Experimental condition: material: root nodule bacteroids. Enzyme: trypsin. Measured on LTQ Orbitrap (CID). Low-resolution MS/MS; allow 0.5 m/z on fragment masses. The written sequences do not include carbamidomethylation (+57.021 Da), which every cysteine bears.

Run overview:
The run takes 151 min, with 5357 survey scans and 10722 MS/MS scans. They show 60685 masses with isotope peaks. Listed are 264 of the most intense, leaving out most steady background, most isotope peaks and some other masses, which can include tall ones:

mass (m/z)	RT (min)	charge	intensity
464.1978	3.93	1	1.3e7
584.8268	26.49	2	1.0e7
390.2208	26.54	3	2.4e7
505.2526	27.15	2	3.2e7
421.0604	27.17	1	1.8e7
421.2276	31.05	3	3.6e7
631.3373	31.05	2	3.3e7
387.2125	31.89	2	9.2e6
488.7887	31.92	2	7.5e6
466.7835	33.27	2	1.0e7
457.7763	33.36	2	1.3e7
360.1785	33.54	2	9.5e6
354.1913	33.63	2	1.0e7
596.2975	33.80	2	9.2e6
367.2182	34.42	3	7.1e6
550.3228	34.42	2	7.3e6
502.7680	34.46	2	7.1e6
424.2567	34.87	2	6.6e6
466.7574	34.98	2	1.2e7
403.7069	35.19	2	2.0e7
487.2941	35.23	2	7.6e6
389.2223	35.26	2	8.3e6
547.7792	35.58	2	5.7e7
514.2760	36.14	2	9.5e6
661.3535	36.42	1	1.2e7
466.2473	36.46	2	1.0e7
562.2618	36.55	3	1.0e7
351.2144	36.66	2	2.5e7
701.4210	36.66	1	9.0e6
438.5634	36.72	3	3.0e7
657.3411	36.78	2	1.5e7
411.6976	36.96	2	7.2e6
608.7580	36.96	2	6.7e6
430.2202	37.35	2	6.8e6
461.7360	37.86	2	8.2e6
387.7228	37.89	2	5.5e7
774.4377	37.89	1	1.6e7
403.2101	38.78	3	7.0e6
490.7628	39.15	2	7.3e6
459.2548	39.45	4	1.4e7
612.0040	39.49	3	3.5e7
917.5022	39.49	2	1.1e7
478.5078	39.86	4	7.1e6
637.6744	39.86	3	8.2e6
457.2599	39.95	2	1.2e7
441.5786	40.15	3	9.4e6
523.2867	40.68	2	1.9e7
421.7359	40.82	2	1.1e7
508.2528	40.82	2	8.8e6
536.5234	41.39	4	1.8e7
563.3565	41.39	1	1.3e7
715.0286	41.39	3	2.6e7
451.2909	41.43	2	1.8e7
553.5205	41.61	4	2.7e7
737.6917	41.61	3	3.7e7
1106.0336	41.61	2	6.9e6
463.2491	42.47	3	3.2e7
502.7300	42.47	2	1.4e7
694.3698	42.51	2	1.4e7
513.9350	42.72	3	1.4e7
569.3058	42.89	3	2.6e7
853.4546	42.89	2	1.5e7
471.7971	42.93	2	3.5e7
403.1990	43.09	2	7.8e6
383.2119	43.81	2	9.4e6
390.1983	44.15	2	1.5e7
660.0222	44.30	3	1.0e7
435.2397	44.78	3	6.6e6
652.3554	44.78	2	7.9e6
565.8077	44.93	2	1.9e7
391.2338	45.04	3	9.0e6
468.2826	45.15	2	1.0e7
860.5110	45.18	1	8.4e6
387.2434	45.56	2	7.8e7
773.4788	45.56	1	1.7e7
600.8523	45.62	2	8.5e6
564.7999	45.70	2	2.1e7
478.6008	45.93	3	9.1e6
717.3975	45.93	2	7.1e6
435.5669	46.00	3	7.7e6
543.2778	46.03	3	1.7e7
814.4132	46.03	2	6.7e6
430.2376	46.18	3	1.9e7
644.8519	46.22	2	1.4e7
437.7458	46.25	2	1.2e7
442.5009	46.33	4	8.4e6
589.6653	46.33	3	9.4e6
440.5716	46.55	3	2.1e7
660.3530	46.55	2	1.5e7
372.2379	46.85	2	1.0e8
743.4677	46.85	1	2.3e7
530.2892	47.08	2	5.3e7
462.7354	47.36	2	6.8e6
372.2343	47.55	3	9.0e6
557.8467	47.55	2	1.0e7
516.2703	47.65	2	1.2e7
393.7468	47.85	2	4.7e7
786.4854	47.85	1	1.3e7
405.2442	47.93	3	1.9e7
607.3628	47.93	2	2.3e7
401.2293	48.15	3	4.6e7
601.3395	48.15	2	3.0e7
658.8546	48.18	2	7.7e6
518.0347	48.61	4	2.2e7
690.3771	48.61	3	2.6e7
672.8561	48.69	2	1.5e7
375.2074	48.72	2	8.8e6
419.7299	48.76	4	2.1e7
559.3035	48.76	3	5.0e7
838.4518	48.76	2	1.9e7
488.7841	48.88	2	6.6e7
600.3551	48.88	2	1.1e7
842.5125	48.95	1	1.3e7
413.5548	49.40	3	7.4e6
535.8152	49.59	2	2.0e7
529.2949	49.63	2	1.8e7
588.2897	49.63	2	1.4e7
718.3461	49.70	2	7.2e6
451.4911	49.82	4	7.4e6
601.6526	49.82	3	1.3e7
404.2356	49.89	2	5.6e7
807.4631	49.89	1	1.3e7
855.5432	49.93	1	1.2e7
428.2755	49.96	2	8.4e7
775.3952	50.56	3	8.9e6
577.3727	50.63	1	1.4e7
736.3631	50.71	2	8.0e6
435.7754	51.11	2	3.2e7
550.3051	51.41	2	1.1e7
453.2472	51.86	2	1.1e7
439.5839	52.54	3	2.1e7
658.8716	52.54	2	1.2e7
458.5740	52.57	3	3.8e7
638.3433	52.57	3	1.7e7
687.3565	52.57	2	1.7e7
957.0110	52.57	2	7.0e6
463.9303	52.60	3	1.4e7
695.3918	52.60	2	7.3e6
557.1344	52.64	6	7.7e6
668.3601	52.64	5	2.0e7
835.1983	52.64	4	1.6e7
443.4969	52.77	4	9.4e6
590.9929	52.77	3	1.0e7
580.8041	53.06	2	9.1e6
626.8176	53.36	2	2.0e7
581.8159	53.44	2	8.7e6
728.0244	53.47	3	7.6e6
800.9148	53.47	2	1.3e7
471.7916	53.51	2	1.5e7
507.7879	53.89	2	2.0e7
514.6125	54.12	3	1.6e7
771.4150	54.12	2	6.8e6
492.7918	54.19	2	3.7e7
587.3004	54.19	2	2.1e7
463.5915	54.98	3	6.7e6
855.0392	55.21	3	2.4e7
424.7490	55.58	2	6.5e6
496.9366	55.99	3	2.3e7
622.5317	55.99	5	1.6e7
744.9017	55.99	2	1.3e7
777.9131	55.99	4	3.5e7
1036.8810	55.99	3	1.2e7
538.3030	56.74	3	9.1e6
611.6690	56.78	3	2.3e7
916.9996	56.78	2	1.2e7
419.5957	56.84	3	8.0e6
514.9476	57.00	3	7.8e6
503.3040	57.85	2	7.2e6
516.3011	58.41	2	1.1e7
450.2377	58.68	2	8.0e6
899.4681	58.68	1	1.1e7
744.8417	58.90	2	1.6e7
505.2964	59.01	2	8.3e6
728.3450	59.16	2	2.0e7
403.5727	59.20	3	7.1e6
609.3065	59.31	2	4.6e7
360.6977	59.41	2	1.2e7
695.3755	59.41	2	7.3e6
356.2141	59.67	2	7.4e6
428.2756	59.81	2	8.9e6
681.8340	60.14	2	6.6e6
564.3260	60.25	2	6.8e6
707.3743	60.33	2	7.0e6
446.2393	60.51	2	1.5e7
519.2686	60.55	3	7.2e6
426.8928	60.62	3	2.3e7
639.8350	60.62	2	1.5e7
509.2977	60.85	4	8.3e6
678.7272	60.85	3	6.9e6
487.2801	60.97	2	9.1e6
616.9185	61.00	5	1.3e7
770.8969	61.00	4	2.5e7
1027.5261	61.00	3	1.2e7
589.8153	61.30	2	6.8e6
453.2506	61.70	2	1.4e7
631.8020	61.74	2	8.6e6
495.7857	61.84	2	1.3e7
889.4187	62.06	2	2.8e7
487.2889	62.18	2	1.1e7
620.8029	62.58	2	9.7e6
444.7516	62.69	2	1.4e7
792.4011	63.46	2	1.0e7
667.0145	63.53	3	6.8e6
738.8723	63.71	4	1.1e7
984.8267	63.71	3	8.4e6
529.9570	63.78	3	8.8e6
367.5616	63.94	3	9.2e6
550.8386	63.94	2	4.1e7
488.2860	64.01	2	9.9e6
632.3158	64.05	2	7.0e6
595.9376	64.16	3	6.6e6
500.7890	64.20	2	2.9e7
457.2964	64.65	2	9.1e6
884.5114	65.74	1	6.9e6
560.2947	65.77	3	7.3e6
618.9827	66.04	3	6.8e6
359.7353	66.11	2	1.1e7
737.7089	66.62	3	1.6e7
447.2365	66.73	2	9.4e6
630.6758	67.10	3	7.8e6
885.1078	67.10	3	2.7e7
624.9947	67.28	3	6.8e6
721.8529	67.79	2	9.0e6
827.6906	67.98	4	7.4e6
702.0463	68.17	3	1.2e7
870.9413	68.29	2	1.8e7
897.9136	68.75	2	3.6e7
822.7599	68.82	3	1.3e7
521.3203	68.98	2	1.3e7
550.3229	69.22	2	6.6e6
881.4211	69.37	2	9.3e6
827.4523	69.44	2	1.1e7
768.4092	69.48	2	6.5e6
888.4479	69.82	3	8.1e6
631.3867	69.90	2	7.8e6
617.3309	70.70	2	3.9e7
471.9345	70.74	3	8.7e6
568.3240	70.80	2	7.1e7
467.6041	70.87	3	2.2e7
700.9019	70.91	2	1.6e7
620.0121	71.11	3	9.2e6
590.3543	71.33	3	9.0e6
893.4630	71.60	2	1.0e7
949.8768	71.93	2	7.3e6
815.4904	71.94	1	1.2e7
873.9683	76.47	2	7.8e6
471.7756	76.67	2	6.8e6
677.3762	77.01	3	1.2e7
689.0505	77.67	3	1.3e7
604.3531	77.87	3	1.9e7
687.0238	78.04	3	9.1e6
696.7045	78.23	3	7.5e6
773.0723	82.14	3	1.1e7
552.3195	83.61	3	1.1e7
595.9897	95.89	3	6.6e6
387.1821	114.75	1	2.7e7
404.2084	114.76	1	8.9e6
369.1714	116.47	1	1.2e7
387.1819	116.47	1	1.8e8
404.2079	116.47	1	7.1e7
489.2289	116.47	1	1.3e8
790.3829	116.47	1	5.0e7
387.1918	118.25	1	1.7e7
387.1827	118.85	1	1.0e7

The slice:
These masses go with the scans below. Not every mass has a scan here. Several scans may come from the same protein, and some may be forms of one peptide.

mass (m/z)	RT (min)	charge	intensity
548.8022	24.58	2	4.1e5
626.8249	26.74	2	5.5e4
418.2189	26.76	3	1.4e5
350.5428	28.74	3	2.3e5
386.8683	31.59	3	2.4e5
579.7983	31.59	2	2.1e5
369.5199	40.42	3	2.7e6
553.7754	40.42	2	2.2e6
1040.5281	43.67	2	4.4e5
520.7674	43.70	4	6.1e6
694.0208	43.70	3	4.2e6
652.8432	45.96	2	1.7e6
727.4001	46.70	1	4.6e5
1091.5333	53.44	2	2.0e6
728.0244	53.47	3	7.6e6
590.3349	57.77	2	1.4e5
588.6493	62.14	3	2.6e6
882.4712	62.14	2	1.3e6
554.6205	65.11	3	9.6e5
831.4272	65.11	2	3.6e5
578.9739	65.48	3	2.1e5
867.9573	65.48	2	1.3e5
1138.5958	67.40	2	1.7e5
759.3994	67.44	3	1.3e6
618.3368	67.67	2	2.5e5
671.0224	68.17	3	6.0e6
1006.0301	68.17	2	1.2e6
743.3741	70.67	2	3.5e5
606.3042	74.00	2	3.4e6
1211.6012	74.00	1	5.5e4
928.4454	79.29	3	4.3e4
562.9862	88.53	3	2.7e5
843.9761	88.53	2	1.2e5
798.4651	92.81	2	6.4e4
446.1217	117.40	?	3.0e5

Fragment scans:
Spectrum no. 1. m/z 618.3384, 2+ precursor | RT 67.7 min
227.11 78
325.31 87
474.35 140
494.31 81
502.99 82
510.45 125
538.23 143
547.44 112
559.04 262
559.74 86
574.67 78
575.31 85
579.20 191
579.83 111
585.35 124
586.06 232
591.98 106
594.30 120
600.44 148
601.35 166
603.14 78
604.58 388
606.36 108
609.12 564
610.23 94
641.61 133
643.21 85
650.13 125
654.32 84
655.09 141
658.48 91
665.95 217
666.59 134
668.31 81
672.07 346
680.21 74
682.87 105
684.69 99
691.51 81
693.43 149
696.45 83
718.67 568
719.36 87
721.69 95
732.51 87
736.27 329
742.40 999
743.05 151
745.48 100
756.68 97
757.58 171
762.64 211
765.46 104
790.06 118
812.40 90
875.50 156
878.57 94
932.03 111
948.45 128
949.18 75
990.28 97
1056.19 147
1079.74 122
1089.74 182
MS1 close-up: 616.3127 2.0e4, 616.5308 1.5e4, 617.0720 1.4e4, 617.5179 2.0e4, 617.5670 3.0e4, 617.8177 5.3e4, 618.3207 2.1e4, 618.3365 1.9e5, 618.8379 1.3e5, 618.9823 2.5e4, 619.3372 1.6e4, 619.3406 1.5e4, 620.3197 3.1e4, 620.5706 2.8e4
Fragment annotation:
762.64 → y6
948.45 → y8
474.35 → b5
1089.74 → b10
732.51 → b7-NH3
609.12 → precursor-H2O^2
Interpretation: SSLDAFQQIVK
P(correct): 0.45
Alternative assignments: none
From: ADP/ATP translocase (PHAVU_005G020700g, V7BUX9, Phaseolus vulgaris), if the peptide is right

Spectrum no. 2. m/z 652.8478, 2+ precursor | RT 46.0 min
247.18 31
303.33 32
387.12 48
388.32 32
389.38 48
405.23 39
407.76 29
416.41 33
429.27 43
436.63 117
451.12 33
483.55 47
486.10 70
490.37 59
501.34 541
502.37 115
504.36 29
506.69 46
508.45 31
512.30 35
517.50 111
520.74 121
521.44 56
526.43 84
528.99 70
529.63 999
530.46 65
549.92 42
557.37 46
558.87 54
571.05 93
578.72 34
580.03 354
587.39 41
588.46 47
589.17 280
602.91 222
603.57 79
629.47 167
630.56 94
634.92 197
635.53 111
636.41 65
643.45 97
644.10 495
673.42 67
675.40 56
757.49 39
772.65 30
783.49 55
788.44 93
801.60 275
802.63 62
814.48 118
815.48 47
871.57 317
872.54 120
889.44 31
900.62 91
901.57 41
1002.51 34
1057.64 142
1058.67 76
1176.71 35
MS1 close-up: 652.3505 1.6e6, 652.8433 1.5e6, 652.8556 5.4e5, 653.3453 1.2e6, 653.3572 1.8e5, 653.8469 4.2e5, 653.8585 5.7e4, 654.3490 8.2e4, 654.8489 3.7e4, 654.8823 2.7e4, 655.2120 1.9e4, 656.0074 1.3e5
Fragment annotation:
303.33 → y2
416.41 → y3
517.50 → y4
801.60 → y6
900.62 → y7
558.87 → y9^2
587.39 → y10^2
405.23 → b4
504.36 → b5
788.44 → b7
889.44 → b8
1002.51 → b9
580.03 → b10^2
783.49 → y6-H2O
387.12 → b4-H2O
871.57 → b8-H2O
644.10 → precursor-H2O^2
802.63 → y6 iso1
872.54 → b8-H2O iso1
901.57 → y7 iso1
Interpretation: MGSEVFHTLRK
P(correct): 0.99
Alternative assignments: none
From: Enolase (eno, B5ZNA1)

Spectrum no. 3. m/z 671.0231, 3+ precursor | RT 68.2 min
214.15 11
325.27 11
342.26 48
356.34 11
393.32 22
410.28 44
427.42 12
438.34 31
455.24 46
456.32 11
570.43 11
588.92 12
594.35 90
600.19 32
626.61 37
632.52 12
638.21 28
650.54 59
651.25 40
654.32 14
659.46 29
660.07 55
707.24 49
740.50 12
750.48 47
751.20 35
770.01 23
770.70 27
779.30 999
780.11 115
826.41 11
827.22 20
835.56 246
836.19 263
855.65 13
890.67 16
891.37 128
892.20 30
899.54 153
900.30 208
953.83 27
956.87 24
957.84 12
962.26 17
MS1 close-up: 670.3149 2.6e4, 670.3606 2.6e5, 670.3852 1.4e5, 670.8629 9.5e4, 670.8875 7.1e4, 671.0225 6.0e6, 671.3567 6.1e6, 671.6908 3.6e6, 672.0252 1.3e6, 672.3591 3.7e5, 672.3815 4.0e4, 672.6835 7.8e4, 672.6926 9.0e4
Fragment annotation:
650.54 → y12^2
750.48 → y14^2
779.30 → y15^2
835.56 → y16^2
899.54 → y17^2
638.21 → y18^3
342.26 → b3
455.24 → b4
594.35 → y17-H2O^3 or y17-NH3^3
Interpretation: VNQIGSLTETLDAVNTAHK
P(correct): 0.99
Alternative assignments: none
From: Enolase (eno, B5ZNA1)

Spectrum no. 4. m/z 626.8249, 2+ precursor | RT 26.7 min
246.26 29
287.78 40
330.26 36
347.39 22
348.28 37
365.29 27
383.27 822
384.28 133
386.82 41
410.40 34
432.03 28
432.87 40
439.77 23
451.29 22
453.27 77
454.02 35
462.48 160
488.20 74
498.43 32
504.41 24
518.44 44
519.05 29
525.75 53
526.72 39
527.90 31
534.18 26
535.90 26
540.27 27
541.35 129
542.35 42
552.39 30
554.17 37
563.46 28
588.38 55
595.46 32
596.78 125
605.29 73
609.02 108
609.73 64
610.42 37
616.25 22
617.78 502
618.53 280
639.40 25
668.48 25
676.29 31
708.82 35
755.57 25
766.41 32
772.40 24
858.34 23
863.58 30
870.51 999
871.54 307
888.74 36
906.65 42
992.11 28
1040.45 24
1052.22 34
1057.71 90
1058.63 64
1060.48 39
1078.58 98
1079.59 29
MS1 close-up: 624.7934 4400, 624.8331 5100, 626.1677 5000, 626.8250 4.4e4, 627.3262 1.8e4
Fragment annotation:
246.26 → y2
383.27 → y3
498.43 → y4
462.48 → y8^2
330.26 → b3
755.57 → b7
870.51 → b8
1078.58 → b10
365.29 → y3-H2O
552.39 → y5-NH3
1060.48 → b10-H2O
617.78 → precursor-H2O^2
384.28 → y3 iso1
871.54 → b8 iso1
1079.59 → b10 iso1
Interpretation: SLEPTRADHAR
P(correct): 0.99
Alternative assignments: none
From: Aminopeptidase N (pepN, A0A179BZZ6)

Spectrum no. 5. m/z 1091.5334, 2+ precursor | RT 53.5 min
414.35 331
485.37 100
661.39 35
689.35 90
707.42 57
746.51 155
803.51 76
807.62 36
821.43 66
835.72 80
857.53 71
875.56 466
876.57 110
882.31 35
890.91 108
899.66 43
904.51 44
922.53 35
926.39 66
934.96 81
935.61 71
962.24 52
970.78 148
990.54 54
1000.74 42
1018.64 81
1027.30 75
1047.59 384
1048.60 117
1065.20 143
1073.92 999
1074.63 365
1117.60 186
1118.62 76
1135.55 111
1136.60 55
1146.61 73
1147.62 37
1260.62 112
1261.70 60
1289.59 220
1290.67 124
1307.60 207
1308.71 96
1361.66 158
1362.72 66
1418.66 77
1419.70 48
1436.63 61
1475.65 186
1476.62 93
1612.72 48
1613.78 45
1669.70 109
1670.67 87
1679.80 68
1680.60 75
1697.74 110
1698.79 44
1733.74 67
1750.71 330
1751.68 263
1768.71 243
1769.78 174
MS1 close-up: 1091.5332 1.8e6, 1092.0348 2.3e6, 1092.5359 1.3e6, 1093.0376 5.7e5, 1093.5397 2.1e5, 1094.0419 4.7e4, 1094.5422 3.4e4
Fragment annotation:
414.35 → y4
485.37 → y5
746.51 → y8
875.56 → y9
990.54 → y10
1047.59 → y11
1146.61 → y12
1260.62 → y13
1361.66 → y14
1612.72 → y16
1669.70 → y17
835.72 → y17^2
899.66 → y18^2
934.96 → y19^2
970.78 → y20^2
1027.30 → y21^2
707.42 → b7
821.43 → b8
922.53 → b9
1135.55 → b11
1307.60 → b13
1436.63 → b14
1697.74 → b17
1768.71 → b18
857.53 → y9-H2O
803.51 → b8-H2O
904.51 → b9-H2O
1117.60 → b11-H2O
1289.59 → b13-H2O
1418.66 → b14-H2O
1679.80 → b17-H2O
1750.71 → b18-H2O
689.35 → y7 or b7-H2O
1475.65 → y15 or b15-H2O
876.57 → y9 iso1
1048.60 → y11 iso1
1136.60 → b11 iso1
1147.62 → y12 iso1
1261.70 → y13 iso1
1308.71 → b13 iso1
1362.72 → y14 iso1
1613.78 → y16 iso1
1670.67 → y17 iso1
1698.79 → b17 iso1
1751.68 → b18-H2O iso1
1769.78 → b18 iso1
Interpretation: ELAAQGHNTNVGDEGGFAPGLK
P(correct): 0.99
Alternative assignments: none
From: Enolase (eno, B5ZNA1)

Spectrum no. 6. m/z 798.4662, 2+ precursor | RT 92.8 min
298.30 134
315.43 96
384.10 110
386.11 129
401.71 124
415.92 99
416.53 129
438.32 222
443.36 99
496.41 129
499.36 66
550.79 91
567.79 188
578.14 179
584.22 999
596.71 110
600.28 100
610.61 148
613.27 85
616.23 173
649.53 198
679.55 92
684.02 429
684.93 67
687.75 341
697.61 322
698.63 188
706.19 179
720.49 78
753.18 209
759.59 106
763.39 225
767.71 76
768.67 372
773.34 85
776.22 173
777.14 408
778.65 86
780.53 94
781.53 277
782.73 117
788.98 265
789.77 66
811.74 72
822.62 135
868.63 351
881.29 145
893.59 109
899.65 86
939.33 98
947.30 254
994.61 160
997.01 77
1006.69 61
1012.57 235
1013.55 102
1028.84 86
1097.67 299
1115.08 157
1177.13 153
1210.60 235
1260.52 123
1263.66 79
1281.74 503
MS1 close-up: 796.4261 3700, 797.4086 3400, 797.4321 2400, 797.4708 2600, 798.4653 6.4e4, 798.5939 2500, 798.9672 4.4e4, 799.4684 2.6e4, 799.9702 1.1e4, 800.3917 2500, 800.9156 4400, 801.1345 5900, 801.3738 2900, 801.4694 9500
Fragment annotation:
584.22 → y5
697.61 → y6
768.67 → y7
1097.67 → y10
1210.60 → y11
1281.74 → y12
386.11 → b3
499.36 → b4
600.28 → b5
899.65 → b8
1012.57 → b9
679.55 → y6-H2O
1263.66 → y12-H2O
298.30 → b2-NH3
994.61 → b9-H2O
698.63 → y6 iso1
1013.55 → b9 iso1
Interpretation: WQALTDLALPNLLK
P(correct): 0.99
Alternative assignments: none
From: Aminopeptidase N (pepN, A0A179BZZ6)

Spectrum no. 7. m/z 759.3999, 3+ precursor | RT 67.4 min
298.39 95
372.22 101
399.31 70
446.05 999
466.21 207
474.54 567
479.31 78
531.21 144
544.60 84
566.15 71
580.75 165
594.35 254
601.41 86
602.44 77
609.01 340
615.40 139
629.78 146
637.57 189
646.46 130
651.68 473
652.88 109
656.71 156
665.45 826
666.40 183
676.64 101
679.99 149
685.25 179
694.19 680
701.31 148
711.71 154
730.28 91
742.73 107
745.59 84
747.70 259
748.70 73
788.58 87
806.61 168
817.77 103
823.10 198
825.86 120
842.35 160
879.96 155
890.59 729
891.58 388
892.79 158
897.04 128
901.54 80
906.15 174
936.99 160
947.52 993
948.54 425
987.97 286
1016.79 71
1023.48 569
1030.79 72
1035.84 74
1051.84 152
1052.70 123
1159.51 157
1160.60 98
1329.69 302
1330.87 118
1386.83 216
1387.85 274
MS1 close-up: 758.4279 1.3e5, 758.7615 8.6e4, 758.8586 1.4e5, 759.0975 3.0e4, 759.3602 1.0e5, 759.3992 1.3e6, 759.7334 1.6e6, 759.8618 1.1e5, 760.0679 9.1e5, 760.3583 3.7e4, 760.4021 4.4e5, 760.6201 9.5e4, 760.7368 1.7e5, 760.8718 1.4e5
Fragment annotation:
466.21 → y4
594.35 → y5
890.59 → y8
446.05 → y8^2
947.52 → y9
474.54 → y9^2
531.21 → y10^2
823.10 → y15^2
879.96 → y16^2
788.58 → b6
901.54 → b7
1030.79 → b8
1159.51 → b9
609.01 → b10^2
1329.69 → b11
1386.83 → b12
694.19 → b12^2
742.73 → b13^2
806.61 → b14^2
842.35 → b15^2
906.15 → b16^2
987.97 → b17^2
1023.48 → b18^2
1051.84 → b19^2
897.04 → b16-H2O^2
665.45 → y6 or b11^2
891.58 → y8 iso1
948.54 → y9 iso1
1160.60 → b9 iso1
1330.87 → b11 iso1
Interpretation: YNQLIRIEEGLGPQAQYAGR
P(correct): 0.99
Alternative assignments: none
From: Enolase (eno, B5ZNA1)

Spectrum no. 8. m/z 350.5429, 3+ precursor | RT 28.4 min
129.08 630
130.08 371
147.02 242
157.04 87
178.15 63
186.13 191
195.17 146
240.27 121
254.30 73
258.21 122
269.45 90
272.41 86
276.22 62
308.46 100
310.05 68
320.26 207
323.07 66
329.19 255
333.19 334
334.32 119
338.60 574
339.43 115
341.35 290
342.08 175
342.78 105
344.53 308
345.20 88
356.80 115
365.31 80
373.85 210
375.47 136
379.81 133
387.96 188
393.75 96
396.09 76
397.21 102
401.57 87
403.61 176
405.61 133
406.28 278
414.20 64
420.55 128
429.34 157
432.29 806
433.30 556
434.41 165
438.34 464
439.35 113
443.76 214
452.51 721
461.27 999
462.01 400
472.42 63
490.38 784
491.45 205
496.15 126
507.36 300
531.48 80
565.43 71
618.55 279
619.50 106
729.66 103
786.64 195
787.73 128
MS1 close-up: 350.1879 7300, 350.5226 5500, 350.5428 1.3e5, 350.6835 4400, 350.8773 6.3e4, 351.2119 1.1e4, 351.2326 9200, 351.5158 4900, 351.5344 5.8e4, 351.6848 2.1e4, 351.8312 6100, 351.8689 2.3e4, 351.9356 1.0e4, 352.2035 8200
Fragment annotation:
276.22 → y2
432.29 → y4
320.26 → b2
490.38 → b4
310.05 → b5^2
338.60 → b6^2
387.96 → b7^2
452.51 → b8^2
258.21 → y2-H2O
414.20 → y4-H2O
472.42 → b4-H2O
129.08 → a1 or y1-H2O
344.53 → precursor-H2O^3
491.45 → b4 iso1
Interpretation: RYLGKGVEK
P(correct): 0.99
Alternative assignments: none
From: Enolase (eno, B5ZNA1) (or a close relative)

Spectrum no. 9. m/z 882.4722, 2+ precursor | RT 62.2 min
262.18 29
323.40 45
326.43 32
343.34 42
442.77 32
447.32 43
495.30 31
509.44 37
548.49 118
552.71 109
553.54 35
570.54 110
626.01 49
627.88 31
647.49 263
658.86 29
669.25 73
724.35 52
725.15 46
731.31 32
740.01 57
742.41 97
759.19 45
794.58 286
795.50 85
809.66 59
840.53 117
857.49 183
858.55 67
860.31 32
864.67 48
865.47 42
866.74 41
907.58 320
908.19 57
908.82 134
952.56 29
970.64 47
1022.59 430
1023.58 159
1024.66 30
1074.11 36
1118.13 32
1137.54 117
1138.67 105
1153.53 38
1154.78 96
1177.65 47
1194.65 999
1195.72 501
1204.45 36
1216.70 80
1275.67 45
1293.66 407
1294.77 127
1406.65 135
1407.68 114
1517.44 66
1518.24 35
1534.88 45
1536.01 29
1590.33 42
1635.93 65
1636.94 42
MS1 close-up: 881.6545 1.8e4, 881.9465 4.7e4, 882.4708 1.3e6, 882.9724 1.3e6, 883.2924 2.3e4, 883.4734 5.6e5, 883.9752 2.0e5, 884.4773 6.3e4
Fragment annotation:
447.32 → y4
548.49 → y5
647.49 → y6
794.58 → y7
907.58 → y8
1022.59 → y9
1137.54 → y10
1194.65 → y11
1293.66 → y12
1406.65 → y13
1534.88 → y14
1635.93 → y15
570.54 → b5
742.41 → b7
857.49 → b8
970.64 → b9
1216.70 → b11
1177.65 → y11-NH3
1275.67 → y12-H2O
724.35 → b7-H2O
840.53 → b8-NH3
952.56 → b9-H2O
795.50 → y7 iso1
858.55 → b8 iso1
1023.58 → y9 iso1
1138.67 → y10 iso1
1195.72 → y11 iso1
1294.77 → y12 iso1
1407.68 → y13 iso1
1536.01 → y14 iso1
1636.94 → y15 iso1
Interpretation: KTQLVGDDLFVTNSAR
P(correct): 0.99
Alternative assignments: none
From: Enolase (eno, B5ZNA1)

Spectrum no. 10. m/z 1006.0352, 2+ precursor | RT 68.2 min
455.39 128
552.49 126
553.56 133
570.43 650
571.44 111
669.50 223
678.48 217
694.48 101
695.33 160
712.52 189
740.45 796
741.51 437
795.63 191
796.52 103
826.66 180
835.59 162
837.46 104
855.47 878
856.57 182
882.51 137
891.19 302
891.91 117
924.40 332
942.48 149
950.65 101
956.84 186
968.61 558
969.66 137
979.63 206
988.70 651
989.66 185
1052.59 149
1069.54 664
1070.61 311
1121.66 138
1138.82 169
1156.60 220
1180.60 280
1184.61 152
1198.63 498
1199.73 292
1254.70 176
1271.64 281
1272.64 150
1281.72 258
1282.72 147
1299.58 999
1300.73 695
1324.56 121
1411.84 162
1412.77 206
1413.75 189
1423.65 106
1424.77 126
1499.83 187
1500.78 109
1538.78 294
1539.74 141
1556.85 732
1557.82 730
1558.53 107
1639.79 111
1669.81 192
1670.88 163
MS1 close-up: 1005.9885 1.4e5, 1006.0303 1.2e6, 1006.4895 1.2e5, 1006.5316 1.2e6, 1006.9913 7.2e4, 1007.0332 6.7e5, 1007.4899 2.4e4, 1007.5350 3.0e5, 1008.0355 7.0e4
Fragment annotation:
570.43 → y5
669.50 → y6
740.45 → y7
855.47 → y8
968.61 → y9
1069.54 → y10
1198.63 → y11
1299.58 → y12
1412.77 → y13
1499.83 → y14
1556.85 → y15
1669.81 → y16
835.59 → y16^2
455.39 → b4
712.52 → b7
942.48 → b9
1156.60 → b11
1271.64 → b12
837.46 → y8-H2O
1052.59 → y10-NH3
1180.60 → y11-H2O
1281.72 → y12-H2O
694.48 → b7-H2O
695.33 → b7-NH3
1254.70 → b12-NH3
1424.77 → b14-NH3
1639.79 → b16-NH3
1538.78 → b15-NH3 or y15-H2O
571.44 → y5 iso1
741.51 → y7 iso1
856.57 → y8 iso1
969.66 → y9 iso1
1070.61 → y10 iso1
1199.73 → y11 iso1
1272.64 → b12 iso1
1282.72 → y12-H2O iso1
1300.73 → y12 iso1
1413.75 → y13 iso1
1500.78 → y14 iso1
1557.82 → y15 iso1
1670.88 → y16 iso1
Interpretation: VNQIGSLTETLDAVNTAHK
P(correct): 0.99
Alternative assignments: none
From: Enolase (eno, B5ZNA1)

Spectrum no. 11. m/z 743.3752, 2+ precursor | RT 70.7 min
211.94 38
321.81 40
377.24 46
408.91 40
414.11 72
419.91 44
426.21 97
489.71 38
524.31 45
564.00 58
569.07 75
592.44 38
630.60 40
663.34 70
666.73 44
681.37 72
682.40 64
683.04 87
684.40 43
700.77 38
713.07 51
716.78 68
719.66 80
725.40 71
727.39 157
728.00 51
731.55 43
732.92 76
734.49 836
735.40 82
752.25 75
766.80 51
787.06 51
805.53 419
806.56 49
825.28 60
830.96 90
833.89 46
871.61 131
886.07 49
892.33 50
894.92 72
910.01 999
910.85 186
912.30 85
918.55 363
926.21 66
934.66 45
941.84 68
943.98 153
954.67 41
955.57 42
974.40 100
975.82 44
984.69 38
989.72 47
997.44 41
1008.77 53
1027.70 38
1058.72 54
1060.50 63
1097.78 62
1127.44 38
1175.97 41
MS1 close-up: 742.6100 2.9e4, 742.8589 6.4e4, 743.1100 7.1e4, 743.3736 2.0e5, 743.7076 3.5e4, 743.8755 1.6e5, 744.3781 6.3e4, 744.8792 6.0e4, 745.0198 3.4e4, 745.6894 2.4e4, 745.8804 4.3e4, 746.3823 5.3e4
Fragment annotation:
524.31 → y4
805.53 → y7
918.55 → y8
989.72 → y9
426.21 → b3
681.37 → b6
663.34 → b6-H2O
806.56 → y7 iso1
Interpretation: FYDAALAPLGYER
P(correct): 0.99
Alternative assignments: none
From: Glyoxalase (A4A59_29675, A0A154IBR4)

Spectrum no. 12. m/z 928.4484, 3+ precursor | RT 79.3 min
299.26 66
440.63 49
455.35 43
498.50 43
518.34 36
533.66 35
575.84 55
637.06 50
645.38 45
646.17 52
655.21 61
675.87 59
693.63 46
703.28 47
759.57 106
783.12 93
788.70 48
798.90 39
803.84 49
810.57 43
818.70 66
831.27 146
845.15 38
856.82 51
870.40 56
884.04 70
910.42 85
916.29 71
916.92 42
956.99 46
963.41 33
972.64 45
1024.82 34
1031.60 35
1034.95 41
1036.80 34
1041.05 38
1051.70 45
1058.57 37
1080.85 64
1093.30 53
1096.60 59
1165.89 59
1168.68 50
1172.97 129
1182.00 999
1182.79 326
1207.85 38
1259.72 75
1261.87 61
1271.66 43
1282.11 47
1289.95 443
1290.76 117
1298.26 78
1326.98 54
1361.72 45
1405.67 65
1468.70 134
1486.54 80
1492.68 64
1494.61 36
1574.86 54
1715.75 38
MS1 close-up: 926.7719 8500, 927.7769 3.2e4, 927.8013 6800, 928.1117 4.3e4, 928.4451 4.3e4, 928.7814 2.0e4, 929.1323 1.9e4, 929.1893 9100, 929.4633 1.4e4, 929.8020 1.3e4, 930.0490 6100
Fragment annotation:
703.28 → y12^2
759.57 → y13^2
1574.86 → y14
1182.00 → y21^2
818.70 → b8
1207.85 → b11
1172.97 → y21-H2O^2
1289.95 → y11 or b23^2
Interpretation: AGYKPGEDIYLGLDCASTEFFKDGK at M+2
P(correct): 0.90
Alternative assignments: none
From: a variant or close relative of Enolase (eno, B5ZNA1)

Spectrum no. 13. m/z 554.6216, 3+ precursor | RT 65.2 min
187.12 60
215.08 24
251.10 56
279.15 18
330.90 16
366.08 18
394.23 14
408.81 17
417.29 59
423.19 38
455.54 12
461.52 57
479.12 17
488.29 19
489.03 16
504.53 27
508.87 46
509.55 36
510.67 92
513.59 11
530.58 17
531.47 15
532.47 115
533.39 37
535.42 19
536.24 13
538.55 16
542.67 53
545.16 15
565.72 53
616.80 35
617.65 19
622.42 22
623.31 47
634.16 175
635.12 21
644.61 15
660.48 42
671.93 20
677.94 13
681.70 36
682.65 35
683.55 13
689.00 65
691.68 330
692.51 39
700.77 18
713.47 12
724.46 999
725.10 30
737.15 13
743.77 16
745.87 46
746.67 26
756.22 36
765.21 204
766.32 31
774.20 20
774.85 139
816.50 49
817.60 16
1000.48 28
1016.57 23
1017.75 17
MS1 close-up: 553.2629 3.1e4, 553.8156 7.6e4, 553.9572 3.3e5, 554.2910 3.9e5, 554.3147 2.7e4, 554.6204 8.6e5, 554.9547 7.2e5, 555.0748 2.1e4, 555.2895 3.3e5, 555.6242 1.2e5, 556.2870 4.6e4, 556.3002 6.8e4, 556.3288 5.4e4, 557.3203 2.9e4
Fragment annotation:
417.29 → y3
532.47 → y4
660.48 → y5
816.50 → y7
1016.57 → y9
508.87 → y9^2
634.16 → y11^2
691.68 → y12^2
765.21 → y13^2
510.67 → y13^3
1000.48 → b9
622.42 → b11^2
251.10 → a2
533.39 → y4 iso1
817.60 → y7 iso1
1017.75 → y9 iso1
Interpretation: MFDHISIGVKDLER at M+2
P(correct): 0.90
Alternative assignments: none
From: Glyoxalase (A4A59_29675, A0A154IBR4)

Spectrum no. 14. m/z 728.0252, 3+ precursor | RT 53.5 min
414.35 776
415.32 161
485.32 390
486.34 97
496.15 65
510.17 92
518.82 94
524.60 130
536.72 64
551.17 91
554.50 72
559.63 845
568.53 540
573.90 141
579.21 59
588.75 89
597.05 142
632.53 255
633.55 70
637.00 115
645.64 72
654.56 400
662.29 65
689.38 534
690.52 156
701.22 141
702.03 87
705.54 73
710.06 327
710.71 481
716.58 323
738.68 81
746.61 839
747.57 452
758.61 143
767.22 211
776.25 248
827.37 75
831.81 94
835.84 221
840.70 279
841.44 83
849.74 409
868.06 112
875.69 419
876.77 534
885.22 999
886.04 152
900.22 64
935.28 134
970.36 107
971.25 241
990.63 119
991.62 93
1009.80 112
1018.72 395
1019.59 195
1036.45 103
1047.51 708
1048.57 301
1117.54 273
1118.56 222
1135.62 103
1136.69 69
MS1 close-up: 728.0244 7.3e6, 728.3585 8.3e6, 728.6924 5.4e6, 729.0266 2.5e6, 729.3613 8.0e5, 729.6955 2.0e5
The same neutral mass as scan 5, at another charge and at about the same time. The peaks in common include that scan's y4, y5, y8, y9, y10, y11, y17^2 and y19^2.
Fragment annotation:
414.35 → y4
485.32 → y5
632.53 → y6
689.38 → y7
746.61 → y8
875.69 → y9
990.63 → y10
1047.51 → y11
524.60 → y11^2
573.90 → y12^2
835.84 → y17^2
935.28 → y19^2
1036.45 → b10
518.82 → b10^2
1135.62 → b11
568.53 → b11^2
597.05 → b12^2
654.56 → b13^2
776.25 → b16^2
849.74 → b17^2
885.22 → b18^2
1018.72 → b21^2
710.06 → b14-H2O^2
738.68 → y15^2 or b15-H2O^2
415.32 → y4 iso1
486.34 → y5 iso1
633.55 → y6 iso1
690.52 → y7 iso1
991.62 → y10 iso1
1048.57 → y11 iso1
1136.69 → b11 iso1
Interpretation: ELAAQGHNTNVGDEGGFAPGLK
P(correct): 0.99
Alternative assignments: none
From: Enolase (eno, B5ZNA1)

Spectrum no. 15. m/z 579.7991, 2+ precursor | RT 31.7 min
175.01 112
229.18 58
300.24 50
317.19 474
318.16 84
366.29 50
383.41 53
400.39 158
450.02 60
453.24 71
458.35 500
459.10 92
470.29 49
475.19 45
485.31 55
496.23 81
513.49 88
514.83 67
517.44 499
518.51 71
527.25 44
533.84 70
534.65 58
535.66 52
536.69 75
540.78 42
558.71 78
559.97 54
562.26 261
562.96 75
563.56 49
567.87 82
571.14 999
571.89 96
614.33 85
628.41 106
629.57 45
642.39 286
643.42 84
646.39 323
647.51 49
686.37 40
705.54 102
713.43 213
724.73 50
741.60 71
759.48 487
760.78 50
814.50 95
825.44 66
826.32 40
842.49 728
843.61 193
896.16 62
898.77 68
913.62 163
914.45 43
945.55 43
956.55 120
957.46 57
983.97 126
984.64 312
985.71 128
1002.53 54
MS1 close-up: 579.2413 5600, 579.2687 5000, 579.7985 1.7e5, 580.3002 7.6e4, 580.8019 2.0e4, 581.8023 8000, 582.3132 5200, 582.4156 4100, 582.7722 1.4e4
Fragment annotation:
175.01 → y1
317.19 → y3
517.44 → y5
646.39 → y6
759.48 → y7
458.35 → y8^2
400.39 → b4
513.49 → b5
642.39 → b6
713.43 → b7
842.49 → b8
913.62 → b9
984.64 → b10
229.18 → y2-NH3
300.24 → y3-NH3
628.41 → y6-H2O
741.60 → y7-H2O
383.41 → b4-NH3
496.23 → b5-NH3
825.44 → b8-NH3
485.31 → a5
614.33 → a6
814.50 → a8
956.55 → a10
571.14 → precursor-H2O^2
518.51 → y5 iso1
629.57 → y6-H2O iso1
643.42 → b6 iso1
647.51 → y6 iso1
826.32 → b8-NH3 iso1
843.61 → b8 iso1
914.45 → b9 iso1
985.71 → b10 iso1
Interpretation: GGERLEAEAAR
P(correct): 0.99
Alternative assignments: none
From: Short-chain dehydrogenase (A4A59_02855, A0A154IGJ1)

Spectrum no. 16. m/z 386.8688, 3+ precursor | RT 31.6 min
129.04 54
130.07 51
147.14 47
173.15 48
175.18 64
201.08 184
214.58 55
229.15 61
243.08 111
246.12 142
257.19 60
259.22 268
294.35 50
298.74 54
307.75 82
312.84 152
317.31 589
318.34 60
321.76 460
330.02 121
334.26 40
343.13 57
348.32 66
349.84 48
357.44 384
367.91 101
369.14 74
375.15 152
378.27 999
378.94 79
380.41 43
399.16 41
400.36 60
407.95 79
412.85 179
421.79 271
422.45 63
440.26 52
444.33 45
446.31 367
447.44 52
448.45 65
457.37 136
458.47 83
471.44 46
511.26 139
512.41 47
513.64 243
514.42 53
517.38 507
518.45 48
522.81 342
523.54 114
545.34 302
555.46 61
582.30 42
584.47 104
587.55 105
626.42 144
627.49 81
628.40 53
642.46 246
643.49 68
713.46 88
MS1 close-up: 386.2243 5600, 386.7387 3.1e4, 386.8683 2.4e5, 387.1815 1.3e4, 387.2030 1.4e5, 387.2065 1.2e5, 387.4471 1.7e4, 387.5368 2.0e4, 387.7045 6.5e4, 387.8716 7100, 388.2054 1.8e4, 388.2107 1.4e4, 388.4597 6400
The same neutral mass as scan 15, at another charge and at about the same time. Recurring here: that scan's b4, b6, b7, y1, y3 and y5.
Fragment annotation:
175.18 → y1
246.12 → y2
317.31 → y3
446.31 → y4
517.38 → y5
259.22 → y5^2
380.41 → y7^2
522.81 → y9^2
400.36 → b4
257.19 → b5^2
642.46 → b6
321.76 → b6^2
713.46 → b7
357.44 → b7^2
421.79 → b8^2
457.37 → b9^2
312.84 → b6-H2O^2
412.85 → b8-H2O^2
447.44 → y4 iso1
518.45 → y5 iso1
643.49 → b6 iso1
Interpretation: GGERLEAEAAR
P(correct): 0.99
Alternative assignments: none
From: Short-chain dehydrogenase (A4A59_02855, A0A154IGJ1)

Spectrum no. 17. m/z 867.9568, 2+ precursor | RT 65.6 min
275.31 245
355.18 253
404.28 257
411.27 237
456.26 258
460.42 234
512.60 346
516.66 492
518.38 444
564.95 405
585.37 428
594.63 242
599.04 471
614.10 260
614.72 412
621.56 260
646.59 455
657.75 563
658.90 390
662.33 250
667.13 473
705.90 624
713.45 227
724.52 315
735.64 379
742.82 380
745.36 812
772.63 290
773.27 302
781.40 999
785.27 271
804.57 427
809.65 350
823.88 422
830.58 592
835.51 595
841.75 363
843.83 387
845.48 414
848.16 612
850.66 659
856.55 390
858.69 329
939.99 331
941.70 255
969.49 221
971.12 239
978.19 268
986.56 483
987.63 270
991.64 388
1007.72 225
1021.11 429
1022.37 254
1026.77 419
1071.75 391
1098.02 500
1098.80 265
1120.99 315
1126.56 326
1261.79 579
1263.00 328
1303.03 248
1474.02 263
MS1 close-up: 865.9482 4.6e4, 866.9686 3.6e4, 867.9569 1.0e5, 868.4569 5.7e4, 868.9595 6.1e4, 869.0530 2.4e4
Fragment annotation:
275.31 → y3
404.28 → y4
518.38 → y5
646.59 → y6
745.36 → y7
858.69 → y8
986.56 → y9
1261.79 → y11
667.13 → y12^2
724.52 → y13^2
621.56 → b6
969.49 → y9-NH3
456.26 → b5-H2O
987.63 → y9 iso1
Interpretation: SSLDAFQQIVKNEGAK
P(correct): 0.99
Alternative assignments: none
From: ADP/ATP translocase (PHAVU_005G020700g, V7BUX9, Phaseolus vulgaris)

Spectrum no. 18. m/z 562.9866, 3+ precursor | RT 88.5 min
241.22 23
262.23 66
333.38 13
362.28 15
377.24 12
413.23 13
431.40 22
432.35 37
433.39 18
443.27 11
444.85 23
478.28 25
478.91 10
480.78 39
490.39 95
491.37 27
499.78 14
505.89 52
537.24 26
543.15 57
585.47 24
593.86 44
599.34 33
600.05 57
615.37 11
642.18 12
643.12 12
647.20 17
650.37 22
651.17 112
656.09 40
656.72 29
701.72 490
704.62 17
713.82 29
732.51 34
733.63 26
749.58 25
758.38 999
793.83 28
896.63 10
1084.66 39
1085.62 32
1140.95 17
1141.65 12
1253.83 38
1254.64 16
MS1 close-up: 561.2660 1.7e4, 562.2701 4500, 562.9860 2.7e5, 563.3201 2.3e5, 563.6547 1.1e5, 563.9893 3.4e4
Fragment annotation:
262.23 → y2
490.39 → y4
732.51 → y6
444.85 → y7^2
537.24 → y9^2
651.17 → y11^2
701.72 → y12^2
758.38 → y13^2
505.89 → y13^3
793.83 → y14^2
478.28 → b9^2
1084.66 → b10
543.15 → b10^2
599.34 → b11^2
656.09 → b12^2
713.82 → b13^2
585.47 → y5-H2O
491.37 → y4 iso1
1085.62 → b10 iso1
Interpretation: TAITDIIAREILDSR
P(correct): 0.99
Alternative assignments: none
From: Enolase (eno, B5ZNA1)

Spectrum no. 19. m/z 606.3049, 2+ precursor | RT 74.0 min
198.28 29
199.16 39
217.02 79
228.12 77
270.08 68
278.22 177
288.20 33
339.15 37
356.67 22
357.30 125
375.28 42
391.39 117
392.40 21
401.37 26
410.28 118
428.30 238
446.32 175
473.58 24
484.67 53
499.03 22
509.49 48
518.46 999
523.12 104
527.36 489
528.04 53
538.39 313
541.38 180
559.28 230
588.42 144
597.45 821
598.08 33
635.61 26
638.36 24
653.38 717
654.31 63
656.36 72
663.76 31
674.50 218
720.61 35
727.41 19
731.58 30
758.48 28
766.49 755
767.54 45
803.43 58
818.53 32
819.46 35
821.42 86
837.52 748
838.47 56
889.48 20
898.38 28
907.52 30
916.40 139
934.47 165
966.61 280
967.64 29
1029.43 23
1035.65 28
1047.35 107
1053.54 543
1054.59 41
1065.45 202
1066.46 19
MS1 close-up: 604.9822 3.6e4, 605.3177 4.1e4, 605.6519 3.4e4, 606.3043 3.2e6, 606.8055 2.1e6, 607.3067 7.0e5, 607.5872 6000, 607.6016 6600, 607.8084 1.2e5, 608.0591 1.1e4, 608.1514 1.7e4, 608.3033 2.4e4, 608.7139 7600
Fragment annotation:
278.22 → y2
391.39 → y3
538.39 → y4
653.38 → y5
766.49 → y6
837.52 → y7
966.61 → y8
1053.54 → y9
527.36 → y9^2
375.28 → b4
446.32 → b5
559.28 → b6
674.50 → b7
821.42 → b8
934.47 → b9
1065.45 → b10
819.46 → y7-H2O
410.28 → y7-H2O^2
1035.65 → y9-H2O
518.46 → y9-H2O^2
228.12 → b3-H2O
357.30 → b4-H2O
428.30 → b5-H2O
541.38 → b6-H2O
656.36 → b7-H2O
803.43 → b8-H2O
597.45 → precursor-H2O^2
392.40 → y3 iso1
654.31 → y5 iso1
767.54 → y6 iso1
838.47 → y7 iso1
967.64 → y8 iso1
1054.59 → y9 iso1
1066.46 → b10 iso1
Interpretation: SASEALDFIMK
P(correct): 0.99
Alternative assignments: none
From: a variant or close relative of Enolase (eno, B5ZNA1)

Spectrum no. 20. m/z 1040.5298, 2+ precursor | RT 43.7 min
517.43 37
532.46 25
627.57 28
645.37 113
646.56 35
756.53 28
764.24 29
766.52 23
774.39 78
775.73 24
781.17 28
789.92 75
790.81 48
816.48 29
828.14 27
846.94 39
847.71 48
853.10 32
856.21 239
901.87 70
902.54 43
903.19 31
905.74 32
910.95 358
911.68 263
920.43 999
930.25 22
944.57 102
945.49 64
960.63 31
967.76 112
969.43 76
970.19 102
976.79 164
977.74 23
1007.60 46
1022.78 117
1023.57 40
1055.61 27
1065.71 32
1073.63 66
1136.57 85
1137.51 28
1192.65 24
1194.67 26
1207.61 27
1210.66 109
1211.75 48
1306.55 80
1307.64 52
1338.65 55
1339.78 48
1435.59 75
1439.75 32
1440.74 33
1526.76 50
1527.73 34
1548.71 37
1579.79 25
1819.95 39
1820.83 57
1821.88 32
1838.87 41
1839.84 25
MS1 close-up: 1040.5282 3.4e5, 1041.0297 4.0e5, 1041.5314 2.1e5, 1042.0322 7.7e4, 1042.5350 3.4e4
Fragment annotation:
645.37 → y6
774.39 → y7
944.57 → y9
1073.63 → y10
1210.66 → y11
1338.65 → y13
1439.75 → y14
1526.76 → y15
1838.87 → y19
920.43 → y19^2
1007.60 → b12
1136.57 → b13
1207.61 → b14
1306.55 → b15
1435.59 → b16
1548.71 → b17
1819.95 → b19
967.76 → b21^2
1055.61 → y10-H2O
1192.65 → y11-H2O
1579.79 → y16-H2O
1820.83 → y19-H2O
910.95 → b19^2 or y19-H2O^2
646.56 → y6 iso1
945.49 → y9 iso1
1137.51 → b13 iso1
1211.75 → y11 iso1
1307.64 → b15 iso1
1339.78 → y13 iso1
1440.74 → y14 iso1
1527.73 → y15 iso1
1839.84 → y19 iso1
Interpretation: AAVPSGASTGAHEAVELRDGGK
P(correct): 0.99
Alternative assignments: none
From: Enolase (eno, B5ZNA1)

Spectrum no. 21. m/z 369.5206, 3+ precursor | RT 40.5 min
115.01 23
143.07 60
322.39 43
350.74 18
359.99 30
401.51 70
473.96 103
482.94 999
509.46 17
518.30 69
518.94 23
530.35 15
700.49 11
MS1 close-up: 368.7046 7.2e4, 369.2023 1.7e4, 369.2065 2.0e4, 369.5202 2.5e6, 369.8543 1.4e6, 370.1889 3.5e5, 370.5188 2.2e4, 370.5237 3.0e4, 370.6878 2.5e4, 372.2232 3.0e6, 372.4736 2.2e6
Fragment annotation:
530.35 → y4
700.49 → y6
401.51 → y7^2
482.94 → y8^2
322.39 → y8^3
518.30 → y9^2
143.07 → b2
473.96 → y8-H2O^2
115.01 → a2
Interpretation: AAYTAVMSHR
P(correct): 0.99
Alternative assignments: none
From: Enolase (eno, B5ZNA1)

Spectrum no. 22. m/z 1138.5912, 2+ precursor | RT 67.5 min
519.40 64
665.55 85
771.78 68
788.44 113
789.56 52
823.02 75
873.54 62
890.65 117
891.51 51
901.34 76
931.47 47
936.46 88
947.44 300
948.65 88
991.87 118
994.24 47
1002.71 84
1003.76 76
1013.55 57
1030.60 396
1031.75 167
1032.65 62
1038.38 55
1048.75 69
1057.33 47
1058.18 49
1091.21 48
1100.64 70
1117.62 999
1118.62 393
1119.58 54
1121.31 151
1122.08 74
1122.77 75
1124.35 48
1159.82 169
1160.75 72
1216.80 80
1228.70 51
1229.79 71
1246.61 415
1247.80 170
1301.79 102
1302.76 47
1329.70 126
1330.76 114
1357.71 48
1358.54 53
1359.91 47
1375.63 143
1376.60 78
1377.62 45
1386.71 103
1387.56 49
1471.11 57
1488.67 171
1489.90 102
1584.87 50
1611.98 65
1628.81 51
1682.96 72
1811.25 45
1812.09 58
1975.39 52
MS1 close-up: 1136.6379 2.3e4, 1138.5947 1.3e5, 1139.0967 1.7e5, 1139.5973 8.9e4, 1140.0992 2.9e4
The same neutral mass as scan 7, in a different charge state and at about the same time. The peaks in common include scan 7's b6, b8, b11, b12, y8, y9 and y15^2.
Fragment annotation:
890.65 → y8
947.44 → y9
1117.62 → y11
1246.61 → y12
1375.63 → y13
1488.67 → y14
823.02 → y15^2
936.46 → y17^2
519.40 → b4
788.44 → b6
1030.60 → b8
1216.80 → b10
1329.70 → b11
665.55 → b11^2
1386.71 → b12
1611.98 → b14
1682.96 → b15
1100.64 → y11-NH3
1228.70 → y12-H2O
1357.71 → y13-H2O
1358.54 → y13-NH3
1013.55 → b8-NH3
873.54 → a7
1002.71 → a8
1301.79 → a11
789.56 → b6 iso1
891.51 → y8 iso1
1031.75 → b8 iso1
1118.62 → y11 iso1
1247.80 → y12 iso1
1330.76 → b11 iso1
1376.60 → y13 iso1
1387.56 → b12 iso1
Interpretation: YNQLIRIEEGLGPQAQYAGR
P(correct): 0.90
Alternative assignments: none
From: Enolase (eno, B5ZNA1)

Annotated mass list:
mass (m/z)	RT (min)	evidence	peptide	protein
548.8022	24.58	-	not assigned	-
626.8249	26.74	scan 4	SLEPTRADHAR	pepN
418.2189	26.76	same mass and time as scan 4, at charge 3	SLEPTRADHAR	pepN
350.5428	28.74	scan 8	RYLGKGVEK	eno (or a close relative)
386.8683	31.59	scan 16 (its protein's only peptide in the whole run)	GGERLEAEAAR	Short-chain dehydrogenase (A0A154IGJ1) (rests on one peptide)
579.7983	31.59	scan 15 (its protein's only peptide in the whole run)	GGERLEAEAAR	Short-chain dehydrogenase (A0A154IGJ1) (rests on one peptide)
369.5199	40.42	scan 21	AAYTAVMSHR	eno
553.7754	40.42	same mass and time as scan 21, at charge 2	AAYTAVMSHR	eno
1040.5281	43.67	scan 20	AAVPSGASTGAHEAVELRDGGK	eno
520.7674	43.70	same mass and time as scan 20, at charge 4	AAVPSGASTGAHEAVELRDGGK	eno
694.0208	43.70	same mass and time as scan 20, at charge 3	AAVPSGASTGAHEAVELRDGGK	eno
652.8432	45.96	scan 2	MGSEVFHTLRK	eno
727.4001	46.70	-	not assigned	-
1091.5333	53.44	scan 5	ELAAQGHNTNVGDEGGFAPGLK	eno
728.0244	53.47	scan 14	ELAAQGHNTNVGDEGGFAPGLK	eno
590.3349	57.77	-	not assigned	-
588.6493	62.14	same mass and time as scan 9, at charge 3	KTQLVGDDLFVTNSAR	eno
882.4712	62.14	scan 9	KTQLVGDDLFVTNSAR	eno
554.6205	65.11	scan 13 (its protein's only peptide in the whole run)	MFDHISIGVKDLER at M+2	Glyoxalase (A0A154IBR4) (rests on one peptide)
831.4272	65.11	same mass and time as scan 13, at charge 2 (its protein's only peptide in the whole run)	MFDHISIGVKDLER at M+2	Glyoxalase (A0A154IBR4) (rests on one peptide)
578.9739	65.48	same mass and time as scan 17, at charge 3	SSLDAFQQIVKNEGAK	ADP/ATP translocase (V7BUX9)
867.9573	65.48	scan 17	SSLDAFQQIVKNEGAK	ADP/ATP translocase (V7BUX9)
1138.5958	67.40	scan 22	YNQLIRIEEGLGPQAQYAGR	eno
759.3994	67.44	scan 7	YNQLIRIEEGLGPQAQYAGR	eno
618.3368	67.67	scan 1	SSLDAFQQIVK (only a guess)	ADP/ATP translocase (V7BUX9), if the peptide is right
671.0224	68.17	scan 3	VNQIGSLTETLDAVNTAHK	eno
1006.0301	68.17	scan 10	VNQIGSLTETLDAVNTAHK	eno
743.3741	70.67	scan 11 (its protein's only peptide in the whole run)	FYDAALAPLGYER	Glyoxalase (A0A154IBR4) (rests on one peptide)
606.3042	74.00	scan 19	SASEALDFIMK	a variant or close relative of eno
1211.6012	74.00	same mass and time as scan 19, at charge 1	SASEALDFIMK	a variant or close relative of eno
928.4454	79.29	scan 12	AGYKPGEDIYLGLDCASTEFFKDGK at M+2	a variant or close relative of eno
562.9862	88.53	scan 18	TAITDIIAREILDSR	eno
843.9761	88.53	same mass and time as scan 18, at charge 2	TAITDIIAREILDSR	eno
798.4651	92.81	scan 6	WQALTDLALPNLLK	pepN
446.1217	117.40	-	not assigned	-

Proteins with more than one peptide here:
- Scans 2, 3, 5, 7, 8, 9, 10, 12, 14, 18, 19, 20, 21 and 22: 11 peptides of Enolase (eno, B5ZNA1) or of its close relatives.
- Scans 4 and 6: 2 peptides of Aminopeptidase N (pepN, A0A179BZZ6). These scans cover residues 574-587 and 846-856 of its 882 residues.
- Scans 11 and 13: 2 peptides of Glyoxalase (A4A59_29675, A0A154IBR4). These scans cover residues 1-14 and 18-30 of its 126 residues.